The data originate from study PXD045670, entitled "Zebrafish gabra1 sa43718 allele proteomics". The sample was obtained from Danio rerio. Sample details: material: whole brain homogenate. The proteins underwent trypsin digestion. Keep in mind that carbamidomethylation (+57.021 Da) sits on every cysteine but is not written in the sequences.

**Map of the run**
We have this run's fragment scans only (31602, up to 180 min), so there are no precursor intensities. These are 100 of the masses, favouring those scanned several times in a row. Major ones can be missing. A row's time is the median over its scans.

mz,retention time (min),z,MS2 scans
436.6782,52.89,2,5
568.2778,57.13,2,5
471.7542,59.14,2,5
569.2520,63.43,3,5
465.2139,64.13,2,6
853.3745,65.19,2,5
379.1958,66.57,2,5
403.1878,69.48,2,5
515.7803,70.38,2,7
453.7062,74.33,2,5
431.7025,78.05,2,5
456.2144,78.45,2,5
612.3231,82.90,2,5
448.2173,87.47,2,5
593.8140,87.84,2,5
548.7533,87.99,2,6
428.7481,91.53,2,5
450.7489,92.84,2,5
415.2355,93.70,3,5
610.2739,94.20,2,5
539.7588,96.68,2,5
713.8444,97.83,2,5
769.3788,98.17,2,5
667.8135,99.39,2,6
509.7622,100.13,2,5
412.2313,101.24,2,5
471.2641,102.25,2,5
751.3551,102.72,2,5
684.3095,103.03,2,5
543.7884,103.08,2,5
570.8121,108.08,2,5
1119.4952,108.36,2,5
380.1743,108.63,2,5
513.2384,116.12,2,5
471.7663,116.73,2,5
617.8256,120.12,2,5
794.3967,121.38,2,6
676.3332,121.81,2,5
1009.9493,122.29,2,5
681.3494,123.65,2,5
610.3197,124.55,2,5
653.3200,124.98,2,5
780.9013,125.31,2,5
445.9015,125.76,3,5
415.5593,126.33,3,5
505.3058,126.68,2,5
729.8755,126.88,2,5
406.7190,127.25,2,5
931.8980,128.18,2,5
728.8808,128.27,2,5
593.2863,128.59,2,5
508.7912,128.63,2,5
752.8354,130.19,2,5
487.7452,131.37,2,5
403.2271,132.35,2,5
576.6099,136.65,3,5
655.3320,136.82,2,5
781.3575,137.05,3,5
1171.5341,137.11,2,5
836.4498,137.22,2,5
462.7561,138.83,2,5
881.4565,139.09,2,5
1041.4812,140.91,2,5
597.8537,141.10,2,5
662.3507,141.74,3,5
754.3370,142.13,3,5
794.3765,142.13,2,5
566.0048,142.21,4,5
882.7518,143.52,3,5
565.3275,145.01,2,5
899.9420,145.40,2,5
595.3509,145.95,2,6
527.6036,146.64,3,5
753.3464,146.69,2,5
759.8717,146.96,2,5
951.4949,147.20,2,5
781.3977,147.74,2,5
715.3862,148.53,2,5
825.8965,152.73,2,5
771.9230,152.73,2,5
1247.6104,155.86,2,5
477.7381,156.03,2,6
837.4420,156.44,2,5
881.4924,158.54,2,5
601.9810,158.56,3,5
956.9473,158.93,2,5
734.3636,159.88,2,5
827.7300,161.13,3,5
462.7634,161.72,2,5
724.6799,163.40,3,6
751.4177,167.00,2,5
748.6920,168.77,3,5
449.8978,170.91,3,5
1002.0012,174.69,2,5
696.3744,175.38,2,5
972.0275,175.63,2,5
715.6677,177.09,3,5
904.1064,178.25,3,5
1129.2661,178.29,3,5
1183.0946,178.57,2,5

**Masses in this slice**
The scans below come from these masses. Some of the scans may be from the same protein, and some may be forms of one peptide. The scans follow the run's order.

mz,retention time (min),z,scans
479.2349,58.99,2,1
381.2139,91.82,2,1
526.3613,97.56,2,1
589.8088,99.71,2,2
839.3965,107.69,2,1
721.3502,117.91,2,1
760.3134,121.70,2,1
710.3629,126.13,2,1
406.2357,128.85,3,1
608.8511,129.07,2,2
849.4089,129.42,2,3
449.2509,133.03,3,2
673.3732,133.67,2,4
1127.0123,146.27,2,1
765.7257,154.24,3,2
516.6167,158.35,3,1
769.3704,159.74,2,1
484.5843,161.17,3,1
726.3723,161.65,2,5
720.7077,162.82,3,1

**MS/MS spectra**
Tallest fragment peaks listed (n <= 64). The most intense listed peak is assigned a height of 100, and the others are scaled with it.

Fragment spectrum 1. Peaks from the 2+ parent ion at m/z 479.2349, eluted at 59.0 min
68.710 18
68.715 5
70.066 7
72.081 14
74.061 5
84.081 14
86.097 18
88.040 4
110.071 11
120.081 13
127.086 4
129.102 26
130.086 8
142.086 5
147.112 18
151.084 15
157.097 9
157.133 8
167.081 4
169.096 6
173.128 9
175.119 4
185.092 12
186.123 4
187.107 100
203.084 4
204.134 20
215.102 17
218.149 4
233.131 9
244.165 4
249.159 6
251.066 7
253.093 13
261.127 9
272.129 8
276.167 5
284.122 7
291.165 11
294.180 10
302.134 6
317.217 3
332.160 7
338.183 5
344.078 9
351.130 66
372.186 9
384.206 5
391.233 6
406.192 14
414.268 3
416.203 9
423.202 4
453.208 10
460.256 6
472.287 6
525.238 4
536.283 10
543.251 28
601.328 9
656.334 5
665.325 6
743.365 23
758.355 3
Possible sequences: {"DVSIHDSGK": "99%"}
Explained peaks: 72.081 (immonium V), 84.081 (immonium K-NH3), 86.097 (immonium L/I), 88.040 (a1+), 110.071 (immonium H), 129.102 (y1-H2O+), 130.086 (y1-NH3+), 147.112 (y1+), 186.123 (y2-H2O+), 187.107 (a2+), 204.134 (y2+), 215.102 (b2+), 253.093 (internal HD), 272.129 (y5++), 284.122 (b3-H2O+), 291.165 (y3+), 302.134 (b3+), 338.183 (internal SIH), 372.186 (y7++), 406.192 (y4+), 453.208 (internal SIHD), 525.238 (y5-H2O+), 543.251 (y5+), 656.334 (y6+), 743.365 (y7+)

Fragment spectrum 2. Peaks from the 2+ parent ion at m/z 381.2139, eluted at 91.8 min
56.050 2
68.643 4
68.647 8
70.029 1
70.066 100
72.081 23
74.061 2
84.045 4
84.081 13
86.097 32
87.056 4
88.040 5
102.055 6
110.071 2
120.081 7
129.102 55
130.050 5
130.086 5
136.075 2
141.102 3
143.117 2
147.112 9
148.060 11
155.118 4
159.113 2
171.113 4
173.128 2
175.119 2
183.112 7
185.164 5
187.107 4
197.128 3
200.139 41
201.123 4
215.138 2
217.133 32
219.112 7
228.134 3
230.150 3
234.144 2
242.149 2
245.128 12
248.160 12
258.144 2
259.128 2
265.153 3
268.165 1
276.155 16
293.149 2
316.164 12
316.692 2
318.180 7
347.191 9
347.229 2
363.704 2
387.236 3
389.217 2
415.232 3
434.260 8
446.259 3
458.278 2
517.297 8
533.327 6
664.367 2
Possible sequences: {"PFAVAKE": "99%"}
Explained peaks: 70.066 (immonium P), 72.081 (immonium V), 84.045 (immonium E-H2O), 84.081 (immonium K-NH3), 102.055 (immonium E), 120.081 (immonium F), 130.050 (y1-H2O+), 143.117 (internal AV-CO), 148.060 (y1+), 171.113 (internal AV), 200.139 (internal AK), 217.133 (a2+), 219.112 (internal FA), 242.149 (internal AVA), 245.128 (b2+), 258.144 (y2-H2O+), 259.128 (y2-NH3+), 276.155 (y2+), 316.164 (b3+), 318.180 (internal FAV), 347.191 (y3+), 387.236 (a4+), 389.217 (internal FAVA), 415.232 (b4+), 446.259 (y4+), 517.297 (y5+), 664.367 (y6+)

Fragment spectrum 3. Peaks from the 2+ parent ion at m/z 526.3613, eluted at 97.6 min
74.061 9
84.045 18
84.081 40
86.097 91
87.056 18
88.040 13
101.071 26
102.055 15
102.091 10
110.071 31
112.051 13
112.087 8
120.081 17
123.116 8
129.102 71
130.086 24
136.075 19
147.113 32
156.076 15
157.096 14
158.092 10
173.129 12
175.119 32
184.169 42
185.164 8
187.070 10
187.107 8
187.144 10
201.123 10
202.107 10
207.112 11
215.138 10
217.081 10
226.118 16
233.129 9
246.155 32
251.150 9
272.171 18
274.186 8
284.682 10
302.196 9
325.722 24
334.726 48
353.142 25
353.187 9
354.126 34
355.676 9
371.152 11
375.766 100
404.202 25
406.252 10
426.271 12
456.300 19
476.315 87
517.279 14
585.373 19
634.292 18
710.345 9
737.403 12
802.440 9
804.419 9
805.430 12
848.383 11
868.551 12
Possible sequences: {"KPVVRLLAR": "25%"}
Explained peaks: 84.081 (immonium K-NH3), 86.097 (immonium L/I), 112.087 (immonium R-NH3), 158.092 (y1-NH3+), 175.119 (y1+), 246.155 (y2+)

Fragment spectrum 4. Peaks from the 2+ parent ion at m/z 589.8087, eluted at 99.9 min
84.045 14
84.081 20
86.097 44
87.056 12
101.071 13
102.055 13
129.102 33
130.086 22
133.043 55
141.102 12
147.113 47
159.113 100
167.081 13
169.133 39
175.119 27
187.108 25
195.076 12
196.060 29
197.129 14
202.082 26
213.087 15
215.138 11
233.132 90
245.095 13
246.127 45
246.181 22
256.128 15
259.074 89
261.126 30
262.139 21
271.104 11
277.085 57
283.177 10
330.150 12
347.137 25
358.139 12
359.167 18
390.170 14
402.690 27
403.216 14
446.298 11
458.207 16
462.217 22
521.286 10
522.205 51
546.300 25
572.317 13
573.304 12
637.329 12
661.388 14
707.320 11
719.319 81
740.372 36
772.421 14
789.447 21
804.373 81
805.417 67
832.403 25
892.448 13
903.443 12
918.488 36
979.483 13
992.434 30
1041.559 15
Possible sequences: {"M(+15.99)LEQNTSIVK": "99%"}
Explained peaks: 84.045 (immonium E-H2O), 84.081 (immonium K-NH3), 86.097 (immonium L/I), 87.056 (immonium N), 101.071 (immonium Q), 102.055 (immonium E), 129.102 (y1-H2O+), 130.086 (y1-NH3+), 147.113 (y1+), 197.129 (b2-CH4SO+), 233.132 (a2+), 246.181 (y2+), 261.126 (b2+), 390.170 (b3+), 446.298 (y4+), 661.388 (y6+), 772.421 (y7-NH3+), 789.447 (y7+), 918.488 (y8+)
Another precursor seems to contribute: SVCLGAEAEDK (2+, m/z 589.77): 187.108 (b2+), 262.139 (y2+), 347.137 (b3+), 462.217 (y4+), 719.319 (y7+), 832.403 (y8+), 992.434 (y9+)

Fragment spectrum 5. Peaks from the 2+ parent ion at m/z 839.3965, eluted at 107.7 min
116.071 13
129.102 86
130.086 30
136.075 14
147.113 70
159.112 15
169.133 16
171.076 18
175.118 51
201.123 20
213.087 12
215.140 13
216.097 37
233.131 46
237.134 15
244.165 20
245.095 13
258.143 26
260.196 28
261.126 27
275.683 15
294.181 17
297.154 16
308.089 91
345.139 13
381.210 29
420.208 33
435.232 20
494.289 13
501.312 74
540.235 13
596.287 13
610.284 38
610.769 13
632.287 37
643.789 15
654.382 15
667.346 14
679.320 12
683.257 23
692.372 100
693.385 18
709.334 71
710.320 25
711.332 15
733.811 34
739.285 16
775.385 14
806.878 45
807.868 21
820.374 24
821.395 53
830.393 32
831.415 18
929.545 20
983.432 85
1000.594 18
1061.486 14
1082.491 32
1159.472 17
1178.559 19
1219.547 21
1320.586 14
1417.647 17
Possible sequences: {"M(+15.99)LPTHVYSTPDGSEK": "99%"}
Explained peaks: 129.102 (y1-H2O+), 130.086 (y1-NH3+), 136.075 (immonium Y), 147.113 (y1+), 233.131 (a2+), 258.143 (y2-H2O+), 261.126 (b2+), 294.181 (b3-CH4SO+), 420.208 (y4+), 435.232 (internal PTHV), 596.287 (b5+), 610.284 (y11++), 632.287 (y6+), 709.334 (y13++), 820.374 (y8+), 830.393 (prec-H2O++), 983.432 (y9+), 1082.491 (y10+), 1219.547 (y11+), 1320.586 (y12+), 1417.647 (y13+)

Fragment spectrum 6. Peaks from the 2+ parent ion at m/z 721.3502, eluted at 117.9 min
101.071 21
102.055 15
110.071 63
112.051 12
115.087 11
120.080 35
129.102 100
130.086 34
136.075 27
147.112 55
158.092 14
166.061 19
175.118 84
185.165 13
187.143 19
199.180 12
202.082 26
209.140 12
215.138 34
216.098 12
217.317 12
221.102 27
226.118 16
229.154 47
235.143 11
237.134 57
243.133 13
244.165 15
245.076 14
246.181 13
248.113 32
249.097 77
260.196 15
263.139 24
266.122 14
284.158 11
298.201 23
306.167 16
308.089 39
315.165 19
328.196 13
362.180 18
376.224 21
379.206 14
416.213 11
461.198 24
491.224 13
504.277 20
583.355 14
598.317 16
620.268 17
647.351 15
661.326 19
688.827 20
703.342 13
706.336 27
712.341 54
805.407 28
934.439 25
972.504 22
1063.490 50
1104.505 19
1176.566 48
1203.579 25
Possible sequences: {"QHLEEVSDLTRD": "99%"}
Explained peaks: 101.071 (a1+), 102.055 (immonium E), 110.071 (immonium H), 248.113 (b2-H2O+), 249.097 (b2-NH3+), 266.122 (b2+), 362.180 (b3-NH3+), 379.206 (b3+), 461.198 (b8-NH3++), 491.224 (b4-NH3+), 504.277 (y4+), 620.268 (b5-NH3+), 706.336 (y6+), 712.341 (prec-H2O++), 805.407 (y7+), 934.439 (y8+), 1063.490 (y9+), 1176.566 (y10+)

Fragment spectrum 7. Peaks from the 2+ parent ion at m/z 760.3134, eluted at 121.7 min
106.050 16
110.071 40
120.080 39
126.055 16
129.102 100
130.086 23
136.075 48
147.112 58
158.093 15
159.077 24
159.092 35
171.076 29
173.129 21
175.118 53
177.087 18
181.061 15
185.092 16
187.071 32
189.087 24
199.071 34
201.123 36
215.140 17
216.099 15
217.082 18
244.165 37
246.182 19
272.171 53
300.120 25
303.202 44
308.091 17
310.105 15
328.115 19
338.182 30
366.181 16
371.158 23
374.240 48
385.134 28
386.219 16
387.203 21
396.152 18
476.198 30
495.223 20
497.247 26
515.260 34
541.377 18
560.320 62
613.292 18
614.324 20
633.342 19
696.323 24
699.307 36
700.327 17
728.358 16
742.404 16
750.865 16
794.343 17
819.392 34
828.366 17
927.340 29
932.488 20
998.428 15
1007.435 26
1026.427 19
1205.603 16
Possible sequences: {"ESEGFEEHVPSDAS": "75%"}
Explained peaks: 106.050 (y1+), 110.071 (immonium H), 120.080 (immonium F), 159.077 (y2-H2O+), 177.087 (y2+), 189.087 (a2+), 199.071 (b2-H2O+), 217.082 (b2+), 328.115 (b3-H2O+), 385.134 (b4-H2O+), 476.198 (y5+), 927.340 (b8-H2O+), 1026.427 (b9-H2O+)

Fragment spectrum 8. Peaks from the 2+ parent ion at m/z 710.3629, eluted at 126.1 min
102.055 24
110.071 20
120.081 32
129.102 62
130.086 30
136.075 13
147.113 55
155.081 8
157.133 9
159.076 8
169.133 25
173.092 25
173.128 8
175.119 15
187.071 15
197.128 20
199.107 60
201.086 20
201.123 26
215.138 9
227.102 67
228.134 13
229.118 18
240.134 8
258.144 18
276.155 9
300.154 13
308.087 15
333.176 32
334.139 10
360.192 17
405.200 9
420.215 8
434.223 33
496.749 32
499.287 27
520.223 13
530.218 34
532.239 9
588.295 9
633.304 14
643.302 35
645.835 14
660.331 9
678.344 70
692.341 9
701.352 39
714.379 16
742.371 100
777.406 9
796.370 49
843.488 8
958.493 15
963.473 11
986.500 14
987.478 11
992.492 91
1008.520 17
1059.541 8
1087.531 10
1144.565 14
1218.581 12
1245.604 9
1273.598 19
Possible sequences: {"EREDIVPFTGEK": "99%"}
Explained peaks: 102.055 (a1+), 120.081 (immonium F), 129.102 (y1-H2O+), 130.086 (y1-NH3+), 147.113 (y1+), 159.076 (internal TG), 169.133 (internal VP-CO), 187.071 (internal GE), 197.128 (internal VP), 201.123 (internal DI-CO), 229.118 (internal DI), 258.144 (y2-H2O+), 276.155 (y2+), 333.176 (y3+), 420.215 (b7++), 434.223 (y4+), 530.218 (b4+), 532.239 (internal PFTGE), 643.302 (b5+), 645.835 (y11++), 660.331 (y6-H2O+), 678.344 (y6+), 701.352 (prec-H2O++), 714.379 (a6+), 742.371 (b6+), 777.406 (y7+), 958.493 (a8+), 986.500 (b8+), 1059.541 (a9+), 1087.531 (b9+), 1144.565 (b10+), 1245.604 (a11+), 1273.598 (b11+)
Another precursor seems to contribute: AEPEPVYIDEEK (2+, m/z 709.84): 201.086 (b2+), 405.200 (y3+), 520.223 (y4+), 633.304 (y5+), 796.370 (y6+), 992.492 (y8+), 1218.581 (y10+)

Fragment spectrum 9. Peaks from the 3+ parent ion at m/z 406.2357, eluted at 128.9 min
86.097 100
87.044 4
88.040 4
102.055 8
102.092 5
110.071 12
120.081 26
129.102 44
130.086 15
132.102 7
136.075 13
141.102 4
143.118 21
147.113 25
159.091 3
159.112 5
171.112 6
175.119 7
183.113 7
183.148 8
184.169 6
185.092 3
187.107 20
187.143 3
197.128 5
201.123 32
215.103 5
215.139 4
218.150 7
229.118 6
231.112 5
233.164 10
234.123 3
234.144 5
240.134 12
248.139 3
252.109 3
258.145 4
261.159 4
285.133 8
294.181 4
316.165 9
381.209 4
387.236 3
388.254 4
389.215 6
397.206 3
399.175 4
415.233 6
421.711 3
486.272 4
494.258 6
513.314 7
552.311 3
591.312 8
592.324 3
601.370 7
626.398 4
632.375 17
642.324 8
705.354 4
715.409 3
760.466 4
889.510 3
Possible sequences: {"IDVEKPFAVAK": "99%"}
Explained peaks: 86.097 (immonium L/I), 88.040 (immonium D), 102.055 (immonium E), 120.081 (immonium F), 129.102 (y1-H2O+), 130.086 (y1-NH3+), 143.118 (internal AV-CO), 147.113 (y1+), 159.112 (y3++), 171.112 (internal AV), 187.107 (internal DV-CO), 201.123 (a2+), 215.103 (internal DV), 218.150 (y2+), 229.118 (b2+), 240.134 (internal EK-H2O), 258.145 (internal EK), 316.165 (internal PFA), 388.254 (y4+), 389.215 (internal FAVA), 415.233 (internal PFAV), 486.272 (internal PFAVA), 552.311 (y10++), 632.375 (y6+), 760.466 (y7+), 889.510 (y8+)
Another precursor seems to contribute: DLFHNPPSYK (3+, m/z 406.54): 397.206 (y3+), 494.258 (y4+), 591.312 (y5+), 705.354 (y6+)

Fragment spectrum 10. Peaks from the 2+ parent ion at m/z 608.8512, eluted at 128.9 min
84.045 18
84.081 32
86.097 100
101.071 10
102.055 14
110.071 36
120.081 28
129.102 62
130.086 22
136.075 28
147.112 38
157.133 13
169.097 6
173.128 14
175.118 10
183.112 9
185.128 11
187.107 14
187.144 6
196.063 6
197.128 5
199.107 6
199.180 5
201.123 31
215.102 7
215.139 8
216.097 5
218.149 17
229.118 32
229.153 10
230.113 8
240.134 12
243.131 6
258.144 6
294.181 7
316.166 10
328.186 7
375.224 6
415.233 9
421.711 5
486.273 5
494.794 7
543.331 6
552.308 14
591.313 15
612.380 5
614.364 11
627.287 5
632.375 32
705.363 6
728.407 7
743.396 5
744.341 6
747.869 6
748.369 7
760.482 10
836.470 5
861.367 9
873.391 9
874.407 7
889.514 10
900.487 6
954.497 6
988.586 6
The same neutral mass as scan 9, at another charge and at about the same time. The peaks in common include that scan's b2+, y1+, y2+, y6+, y8+ and y10++.
Possible sequences: {"IDVEKPFAVAK": "99%"}
Explained peaks: 84.045 (immonium E-H2O), 84.081 (immonium K-NH3), 86.097 (immonium L/I), 102.055 (immonium E), 120.081 (immonium F), 129.102 (y1-H2O+), 130.086 (y1-NH3+), 147.112 (y1+), 187.107 (internal DV-CO), 201.123 (a2+), 215.102 (internal DV), 218.149 (y2+), 229.118 (b2+), 240.134 (internal EK-H2O), 258.144 (internal EK), 316.166 (internal PFA), 328.186 (b3+), 415.233 (internal PFAV), 486.273 (internal PFAVA), 494.794 (y9++), 552.308 (y10++), 632.375 (y6+), 889.514 (y8+), 900.487 (b8+), 988.586 (y9+)

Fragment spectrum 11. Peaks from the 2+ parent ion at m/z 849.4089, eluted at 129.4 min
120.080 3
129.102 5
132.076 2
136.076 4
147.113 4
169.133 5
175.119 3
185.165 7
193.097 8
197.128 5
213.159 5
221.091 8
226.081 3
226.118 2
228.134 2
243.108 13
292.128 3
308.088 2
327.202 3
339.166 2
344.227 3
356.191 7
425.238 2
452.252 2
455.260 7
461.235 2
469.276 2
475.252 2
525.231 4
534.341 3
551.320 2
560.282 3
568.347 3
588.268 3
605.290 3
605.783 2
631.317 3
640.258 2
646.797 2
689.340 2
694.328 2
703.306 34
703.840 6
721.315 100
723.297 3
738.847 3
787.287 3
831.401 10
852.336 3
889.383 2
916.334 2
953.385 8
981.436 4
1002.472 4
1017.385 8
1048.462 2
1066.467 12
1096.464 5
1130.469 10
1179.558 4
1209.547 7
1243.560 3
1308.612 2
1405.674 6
Possible sequences: {"VINQILTEM(+15.99)DGM(+15.99)SSK": "99%"}
Explained peaks: 129.102 (y1-H2O+), 147.113 (y1+), 185.165 (a2+), 213.159 (b2+), 327.202 (b3+), 455.260 (b4+), 461.235 (y5-CH4SO+), 525.231 (y5+), 551.320 (b5-NH3+), 568.347 (b5+), 640.258 (y6+), 723.297 (y7-CH4SO+), 787.287 (y7+), 852.336 (y8-CH4SO+), 916.334 (y8+), 953.385 (y9-CH4SO+), 1017.385 (y9+), 1066.467 (y10-CH4SO+), 1130.469 (y10+), 1179.558 (y11-CH4SO+), 1243.560 (y11+)

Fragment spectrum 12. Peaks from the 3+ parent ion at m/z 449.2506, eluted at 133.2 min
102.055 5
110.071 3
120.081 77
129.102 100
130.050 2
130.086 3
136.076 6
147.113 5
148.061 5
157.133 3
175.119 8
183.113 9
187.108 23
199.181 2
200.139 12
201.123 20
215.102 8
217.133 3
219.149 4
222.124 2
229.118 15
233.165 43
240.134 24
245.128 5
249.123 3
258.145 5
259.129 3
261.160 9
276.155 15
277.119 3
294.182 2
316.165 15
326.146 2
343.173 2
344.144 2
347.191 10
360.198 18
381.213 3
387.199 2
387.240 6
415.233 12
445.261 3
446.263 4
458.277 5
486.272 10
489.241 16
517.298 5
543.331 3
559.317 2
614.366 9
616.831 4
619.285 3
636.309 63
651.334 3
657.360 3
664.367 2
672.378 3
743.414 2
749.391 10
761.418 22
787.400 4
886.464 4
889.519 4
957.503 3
Relative to scan 10, the neutral mass is about 129.04 Da heavier. Shared peaks include that scan's b2+. Shifted by that mass, divided by the ion's charge: that scan's y1+ to 276.155 (y2+ here), y2+ to 347.191 (y3+ here), y6+ to 761.418 (y7+ here), y9++ to 559.317 (y10++ here), y10++ to 616.831 (y11++ here).
Possible sequences: {"IDVEKPFAVAKE": "99%"}
Explained peaks: 102.055 (immonium E), 120.081 (immonium F), 130.050 (y1-H2O+), 148.061 (y1+), 201.123 (a2+), 229.118 (b2+), 258.145 (y2-H2O+), 259.129 (y2-NH3+), 276.155 (y2+), 316.165 (internal PFA), 344.144 (internal DVE), 347.191 (y3+), 381.213 (y7++), 415.233 (internal PFAV), 445.261 (y8++), 446.263 (y4+), 486.272 (internal PFAVA), 517.298 (y5+), 559.317 (y10++), 614.366 (internal PFAVAK), 616.831 (y11++), 664.367 (y6+), 743.414 (y7-H2O+), 761.418 (y7+), 889.519 (y8+)

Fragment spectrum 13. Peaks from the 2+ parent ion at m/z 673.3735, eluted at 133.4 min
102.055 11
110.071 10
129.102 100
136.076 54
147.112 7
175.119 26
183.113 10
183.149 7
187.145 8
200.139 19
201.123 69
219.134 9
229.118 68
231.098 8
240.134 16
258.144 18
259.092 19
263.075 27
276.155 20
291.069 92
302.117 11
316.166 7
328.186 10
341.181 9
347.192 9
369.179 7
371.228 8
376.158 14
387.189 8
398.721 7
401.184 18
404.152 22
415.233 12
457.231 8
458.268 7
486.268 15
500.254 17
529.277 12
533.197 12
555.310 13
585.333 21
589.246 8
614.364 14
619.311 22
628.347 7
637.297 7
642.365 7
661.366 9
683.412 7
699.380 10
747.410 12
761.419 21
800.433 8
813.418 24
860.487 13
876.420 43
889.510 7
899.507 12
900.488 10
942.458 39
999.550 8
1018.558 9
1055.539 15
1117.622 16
Same neutral mass as scan 12, at another charge and at about the same time. Recurring here: scan 12's b2+, y2+, y3+, y7+ and y8+.
Possible sequences: {"IDVEKPFAVAKE": "99%"}
Explained peaks: 102.055 (immonium E), 201.123 (a2+), 229.118 (b2+), 258.144 (y2-H2O+), 276.155 (y2+), 316.166 (internal PFA), 328.186 (b3+), 347.192 (y3+), 415.233 (internal PFAV), 457.231 (b4+), 486.268 (internal PFAVA), 614.364 (internal PFAVAK), 761.419 (y7+), 889.510 (y8+), 900.488 (b8+), 999.550 (b9+), 1018.558 (y9+), 1117.622 (y10+)

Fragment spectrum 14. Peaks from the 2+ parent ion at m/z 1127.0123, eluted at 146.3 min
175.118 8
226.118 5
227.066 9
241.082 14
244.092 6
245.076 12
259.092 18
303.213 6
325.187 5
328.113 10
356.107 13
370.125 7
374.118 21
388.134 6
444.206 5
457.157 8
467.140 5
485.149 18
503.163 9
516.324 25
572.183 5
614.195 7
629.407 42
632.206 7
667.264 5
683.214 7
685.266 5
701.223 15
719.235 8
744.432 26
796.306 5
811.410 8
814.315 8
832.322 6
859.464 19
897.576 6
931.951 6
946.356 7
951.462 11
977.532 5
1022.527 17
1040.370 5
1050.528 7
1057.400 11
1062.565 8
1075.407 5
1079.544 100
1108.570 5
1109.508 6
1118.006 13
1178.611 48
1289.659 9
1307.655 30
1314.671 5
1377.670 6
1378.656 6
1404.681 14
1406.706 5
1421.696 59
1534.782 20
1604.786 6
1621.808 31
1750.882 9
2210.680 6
Possible sequences: {"EDEEESLNEVGYDDIGGVRK": "99%"}
Explained peaks: 227.066 (b2-H2O+), 241.082 (internal EE-H2O), 244.092 (internal NE), 245.076 (b2+), 259.092 (internal EE), 303.213 (y2+), 356.107 (b3-H2O+), 370.125 (internal EEE-H2O), 374.118 (b3+), 388.134 (internal EEE), 444.206 (internal ESLN), 485.149 (b4-H2O+), 503.163 (b4+), 516.324 (y5+), 614.195 (b5-H2O+), 629.407 (y6+), 632.206 (b5+), 701.223 (b6-H2O+), 719.235 (b6+), 744.432 (y7+), 811.410 (y15++), 814.315 (b7-H2O+), 832.322 (b7+), 859.464 (y8+), 931.951 (y17-NH3++), 946.356 (b8+), 1022.527 (y9+), 1057.400 (b9-H2O+), 1075.407 (b9+), 1079.544 (y10+), 1118.006 (prec-H2O++), 1178.611 (y11+), 1289.659 (y12-H2O+), 1307.655 (y12+), 1404.681 (y13-NH3+), 1421.696 (y13+), 1534.782 (y14+), 1604.786 (y15-NH3+), 1621.808 (y15+)

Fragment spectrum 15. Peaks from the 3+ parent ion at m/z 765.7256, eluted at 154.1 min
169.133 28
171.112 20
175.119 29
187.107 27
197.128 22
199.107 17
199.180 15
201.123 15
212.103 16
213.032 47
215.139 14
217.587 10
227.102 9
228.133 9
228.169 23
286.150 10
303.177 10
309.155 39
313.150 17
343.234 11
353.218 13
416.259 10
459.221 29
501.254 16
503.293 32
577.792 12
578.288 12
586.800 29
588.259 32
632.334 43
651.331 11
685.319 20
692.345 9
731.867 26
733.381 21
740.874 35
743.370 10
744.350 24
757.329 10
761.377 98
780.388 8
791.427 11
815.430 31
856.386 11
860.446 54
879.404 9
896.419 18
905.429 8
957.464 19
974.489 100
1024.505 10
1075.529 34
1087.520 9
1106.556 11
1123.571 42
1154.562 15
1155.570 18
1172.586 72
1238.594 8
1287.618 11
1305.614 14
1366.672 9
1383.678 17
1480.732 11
Possible sequences: {"VKPVFDEPPNPTNVEESLQR": "99%"}
Explained peaks: 169.133 (internal PV-CO), 171.112 (internal PT-CO), 175.119 (y1+), 197.128 (internal PV), 199.107 (internal PT), 201.123 (internal SL), 212.103 (internal PN), 227.102 (internal EP), 228.169 (b2+), 286.150 (y2-NH3+), 303.177 (y2+), 309.155 (internal PPN), 313.150 (internal NPT), 416.259 (y3+), 459.221 (internal PVFD), 503.293 (y4+), 577.792 (y10-H2O++), 578.288 (y10-NH3++), 586.800 (y10++), 632.334 (y5+), 685.319 (internal PVFDEP), 692.345 (y12++), 731.867 (y13-H2O++), 740.874 (y13++), 743.370 (y6-H2O+), 744.350 (y6-NH3+), 761.377 (y6+), 815.430 (b7+), 860.446 (y7+), 957.464 (y8-NH3+), 974.489 (y8+), 1075.529 (y9+), 1106.556 (b10-NH3+), 1123.571 (b10+), 1154.562 (y10-H2O+), 1155.570 (y10-NH3+), 1172.586 (y10+), 1366.672 (y12-NH3+), 1383.678 (y12+), 1480.732 (y13+)

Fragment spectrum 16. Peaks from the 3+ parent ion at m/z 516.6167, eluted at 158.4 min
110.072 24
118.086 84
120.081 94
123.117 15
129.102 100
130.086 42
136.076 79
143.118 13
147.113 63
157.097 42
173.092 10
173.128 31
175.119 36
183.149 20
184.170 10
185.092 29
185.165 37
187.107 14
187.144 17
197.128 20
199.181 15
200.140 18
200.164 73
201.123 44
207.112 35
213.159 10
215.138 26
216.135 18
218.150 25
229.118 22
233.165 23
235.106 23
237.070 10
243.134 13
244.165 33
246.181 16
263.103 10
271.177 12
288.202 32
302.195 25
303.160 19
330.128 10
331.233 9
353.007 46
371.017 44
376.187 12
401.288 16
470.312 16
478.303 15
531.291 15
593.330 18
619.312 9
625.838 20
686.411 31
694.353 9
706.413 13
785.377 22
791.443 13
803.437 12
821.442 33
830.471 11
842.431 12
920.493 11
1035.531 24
Possible sequences: {"SPISKDVDLDFLAK": "99%"}
Explained peaks: 120.081 (immonium F), 129.102 (y1-H2O+), 130.086 (y1-NH3+), 147.113 (y1+), 157.097 (a2+), 185.092 (b2+), 200.140 (y2-H2O+), 201.123 (y2-NH3+), 218.150 (y2+), 330.128 (internal DVD), 331.233 (y3+), 376.187 (internal LDF), 478.303 (y4+), 593.330 (y5+), 625.838 (y11++), 706.413 (y6+), 803.437 (y7-H2O+), 821.442 (y7+), 842.431 (b8+), 1035.531 (y9+)

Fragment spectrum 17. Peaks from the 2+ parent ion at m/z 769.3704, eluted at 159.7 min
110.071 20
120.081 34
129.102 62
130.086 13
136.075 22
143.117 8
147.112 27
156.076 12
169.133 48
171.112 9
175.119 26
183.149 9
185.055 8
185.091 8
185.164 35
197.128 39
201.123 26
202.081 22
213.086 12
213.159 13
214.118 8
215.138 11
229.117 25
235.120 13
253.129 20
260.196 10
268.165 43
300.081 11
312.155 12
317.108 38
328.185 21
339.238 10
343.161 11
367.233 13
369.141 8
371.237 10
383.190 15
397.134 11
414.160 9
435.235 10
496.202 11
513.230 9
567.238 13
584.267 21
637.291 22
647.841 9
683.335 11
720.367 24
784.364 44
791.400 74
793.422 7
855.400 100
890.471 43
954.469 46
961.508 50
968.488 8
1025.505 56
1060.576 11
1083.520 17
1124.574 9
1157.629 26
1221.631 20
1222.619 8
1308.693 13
Possible sequences: {"SNDPVAVAFSDM(+15.99)LR": "99%"}
Explained peaks: 120.081 (immonium F), 175.119 (y1+), 185.055 (b2-NH3+), 202.081 (b2+), 268.165 (internal PVA), 300.081 (b3-NH3+), 312.155 (internal DPV), 317.108 (b3+), 367.233 (internal PVAV), 371.237 (y3-CH4SO+), 383.190 (internal DPVA), 397.134 (b4-NH3+), 414.160 (b4+), 435.235 (y3+), 496.202 (b5-NH3+), 513.230 (b5+), 567.238 (b6-NH3+), 584.267 (b6+), 637.291 (y5+), 683.335 (b7+), 720.367 (y6-CH4SO+), 784.364 (y6+), 791.400 (y7-CH4SO+), 855.400 (y7+), 890.471 (y8-CH4SO+), 954.469 (y8+), 961.508 (y9-CH4SO+), 1025.505 (y9+), 1060.576 (y10-CH4SO+), 1124.574 (y10+), 1157.629 (y11-CH4SO+), 1221.631 (y11+)

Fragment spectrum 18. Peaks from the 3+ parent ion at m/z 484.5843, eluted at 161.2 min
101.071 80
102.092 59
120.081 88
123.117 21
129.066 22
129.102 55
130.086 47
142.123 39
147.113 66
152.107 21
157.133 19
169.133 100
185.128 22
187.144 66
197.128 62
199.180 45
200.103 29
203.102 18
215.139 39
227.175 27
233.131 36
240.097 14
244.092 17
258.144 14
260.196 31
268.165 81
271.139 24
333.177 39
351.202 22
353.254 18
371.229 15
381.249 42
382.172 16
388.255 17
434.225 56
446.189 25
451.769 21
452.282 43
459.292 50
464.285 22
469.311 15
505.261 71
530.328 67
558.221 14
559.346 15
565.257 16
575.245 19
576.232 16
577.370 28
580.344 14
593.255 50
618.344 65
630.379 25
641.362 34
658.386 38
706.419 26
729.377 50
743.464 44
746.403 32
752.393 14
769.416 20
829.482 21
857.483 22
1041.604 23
Possible sequences: {"TTENFLQLATGEK": "99%"}
Explained peaks: 101.071 (immonium Q), 120.081 (immonium F), 129.102 (y1-H2O+), 130.086 (y1-NH3+), 147.113 (y1+), 203.102 (b2+), 258.144 (y2-H2O+), 333.177 (y3+), 434.225 (y4+), 446.189 (b4+), 505.261 (y5+), 565.257 (a5+), 575.245 (b5-H2O+), 576.232 (b5-NH3+), 593.255 (b5+), 618.344 (y6+), 729.377 (y7-NH3+), 746.403 (y7+)
Another precursor seems to contribute: LTPVALAQQAAQLK (3+, m/z 484.62): 215.139 (b2+), 260.196 (y2+), 388.255 (y3+), 459.292 (y4+), 530.328 (y5+), 658.386 (y6+), 857.483 (y8+), 1041.604 (y10+)

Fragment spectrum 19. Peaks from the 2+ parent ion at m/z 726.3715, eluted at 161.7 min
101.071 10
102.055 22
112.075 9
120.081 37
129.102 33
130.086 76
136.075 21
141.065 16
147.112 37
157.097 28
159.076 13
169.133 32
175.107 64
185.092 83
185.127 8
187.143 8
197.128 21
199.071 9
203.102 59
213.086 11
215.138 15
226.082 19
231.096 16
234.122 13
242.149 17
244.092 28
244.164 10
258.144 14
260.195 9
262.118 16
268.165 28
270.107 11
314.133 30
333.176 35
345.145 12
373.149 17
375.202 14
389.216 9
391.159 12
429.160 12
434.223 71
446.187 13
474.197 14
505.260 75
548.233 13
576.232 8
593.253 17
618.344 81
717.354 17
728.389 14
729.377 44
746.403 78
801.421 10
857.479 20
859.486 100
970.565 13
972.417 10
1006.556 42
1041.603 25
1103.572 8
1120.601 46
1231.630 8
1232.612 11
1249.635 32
Same neutral mass as scan 18, at another charge and at about the same time. Recurring here: scan 18's b4+, b5+, y1+, y3+, y4+, y5+, y6+ and y7+.
Possible sequences: {"TTENFLQLATGEK": "99%"}
Explained peaks: 101.071 (immonium Q), 102.055 (immonium E), 120.081 (immonium F), 129.102 (y1-H2O+), 130.086 (y1-NH3+), 141.065 (internal TG-H2O), 147.112 (y1+), 159.076 (internal TG), 175.107 (a2+), 185.092 (b2-H2O+), 185.127 (internal LA), 203.102 (b2+), 213.086 (internal TE-H2O), 226.082 (internal EN-H2O), 231.096 (internal TE), 234.122 (internal NF-CO), 242.149 (internal LQ), 244.092 (internal EN), 258.144 (y2-H2O+), 262.118 (internal NF), 314.133 (b3-H2O+), 333.176 (y3+), 373.149 (internal ENF-H2O), 375.202 (internal NFL), 389.216 (internal FLQ), 391.159 (internal ENF), 429.160 (b4-NH3+), 434.223 (y4+), 446.187 (b4+), 505.260 (y5+), 576.232 (b5-NH3+), 593.253 (b5+), 618.344 (y6+), 728.389 (y7-H2O+), 729.377 (y7-NH3+), 746.403 (y7+), 859.486 (y8+), 1006.556 (y9+), 1103.572 (y10-NH3+), 1120.601 (y10+), 1231.630 (y11-H2O+), 1232.612 (y11-NH3+), 1249.635 (y11+)

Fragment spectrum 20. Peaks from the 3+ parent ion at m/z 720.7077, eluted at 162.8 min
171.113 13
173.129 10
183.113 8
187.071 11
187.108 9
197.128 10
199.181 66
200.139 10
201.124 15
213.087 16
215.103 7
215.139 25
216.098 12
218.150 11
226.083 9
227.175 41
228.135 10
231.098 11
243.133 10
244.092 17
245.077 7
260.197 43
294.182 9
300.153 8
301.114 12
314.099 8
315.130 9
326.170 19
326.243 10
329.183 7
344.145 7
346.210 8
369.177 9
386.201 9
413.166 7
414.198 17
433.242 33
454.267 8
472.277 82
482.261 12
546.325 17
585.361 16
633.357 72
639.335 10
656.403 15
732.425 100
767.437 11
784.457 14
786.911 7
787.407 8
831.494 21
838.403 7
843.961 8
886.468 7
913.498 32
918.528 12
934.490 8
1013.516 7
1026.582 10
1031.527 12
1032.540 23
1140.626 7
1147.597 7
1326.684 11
Possible sequences: {"LIVDESINEDNSVVSLSQAK": "99%"}
Explained peaks: 187.108 (internal SV), 199.181 (a2+), 200.139 (y2-H2O+), 201.124 (y2-NH3+), 215.103 (internal VD), 216.098 (internal SQ), 218.150 (y2+), 226.083 (internal NE-H2O), 227.175 (b2+), 228.135 (internal IN), 244.092 (internal NE), 245.077 (internal DE), 326.243 (b3+), 329.183 (y3-NH3+), 344.145 (internal VDE), 346.210 (y3+), 433.242 (y4+), 546.325 (y5+), 633.357 (y6+), 639.335 (b6-H2O+), 732.425 (y7+), 831.494 (y8+), 918.528 (y9+), 1013.516 (b9+), 1147.597 (y11+)
Another precursor seems to contribute: IGENLEQALPDLK (2+, m/z 720.39): 171.113 (b2+), 260.197 (y2+), 300.153 (b3+), 414.198 (b4+), 472.277 (y4+), 585.361 (y5+), 656.403 (y6+), 784.457 (y7+), 913.498 (y8+), 1026.582 (y9+), 1140.626 (y10+), 1326.684 (y12+)

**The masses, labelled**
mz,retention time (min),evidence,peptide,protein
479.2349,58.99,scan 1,DVSIHDSGK,ppib
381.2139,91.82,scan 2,PFAVAKE,ppib
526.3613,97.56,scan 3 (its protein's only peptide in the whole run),KPVVRLLAR (only a guess),"si:rp71-1d10.8, if the peptide is right (rests on one peptide)"
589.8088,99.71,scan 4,M(+15.99)LEQNTSIVK,tmod2
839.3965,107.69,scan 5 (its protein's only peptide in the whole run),M(+15.99)LPTHVYSTPDGSEK,hkdc1 (rests on one peptide)
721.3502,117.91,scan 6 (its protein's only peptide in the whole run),QHLEEVSDLTRD,exosc4 (rests on one peptide)
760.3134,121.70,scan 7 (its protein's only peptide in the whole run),ESEGFEEHVPSDAS (uncertain),"ypel5, if the peptide is right (rests on one peptide)"
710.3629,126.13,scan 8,EREDIVPFTGEK,tmod2
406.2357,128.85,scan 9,IDVEKPFAVAK,ppib
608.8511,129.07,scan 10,IDVEKPFAVAK,ppib
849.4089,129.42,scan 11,VINQILTEM(+15.99)DGM(+15.99)SSK,vcp
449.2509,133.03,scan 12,IDVEKPFAVAKE,ppib
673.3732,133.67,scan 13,IDVEKPFAVAKE,ppib
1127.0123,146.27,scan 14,EDEEESLNEVGYDDIGGVRK,vcp
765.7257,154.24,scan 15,VKPVFDEPPNPTNVEESLQR,tmod2
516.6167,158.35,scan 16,SPISKDVDLDFLAK,vcp
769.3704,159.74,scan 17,SNDPVAVAFSDM(+15.99)LR,tmod2
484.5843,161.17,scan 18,TTENFLQLATGEK,ppib
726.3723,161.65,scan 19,TTENFLQLATGEK,ppib
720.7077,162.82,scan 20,LIVDESINEDNSVVSLSQAK,vcp

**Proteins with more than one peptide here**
- Scans 1, 2, 9, 10, 12, 13, 18 and 19: 5 peptides of Peptidyl-prolyl cis-trans isomerase (ppib, Q6PBW4). These scans cover residues 72-84 and 196-216 of its 216 residues.
- Scans 4, 8, 15 and 17: 4 peptides of Tropomodulin-2 isoform X1 (tmod2, A0AB32T8L0). These scans cover residues 82-93, 166-185, 232-245 and 301-310 of its 354 residues.
- Scans 11, 14, 16 and 20: 4 peptides of Transitional endoplasmic reticulum ATPase (vcp, Q7ZU99). These scans cover residues 26-45, 192-211, 600-614 and 664-677 of its 806 residues.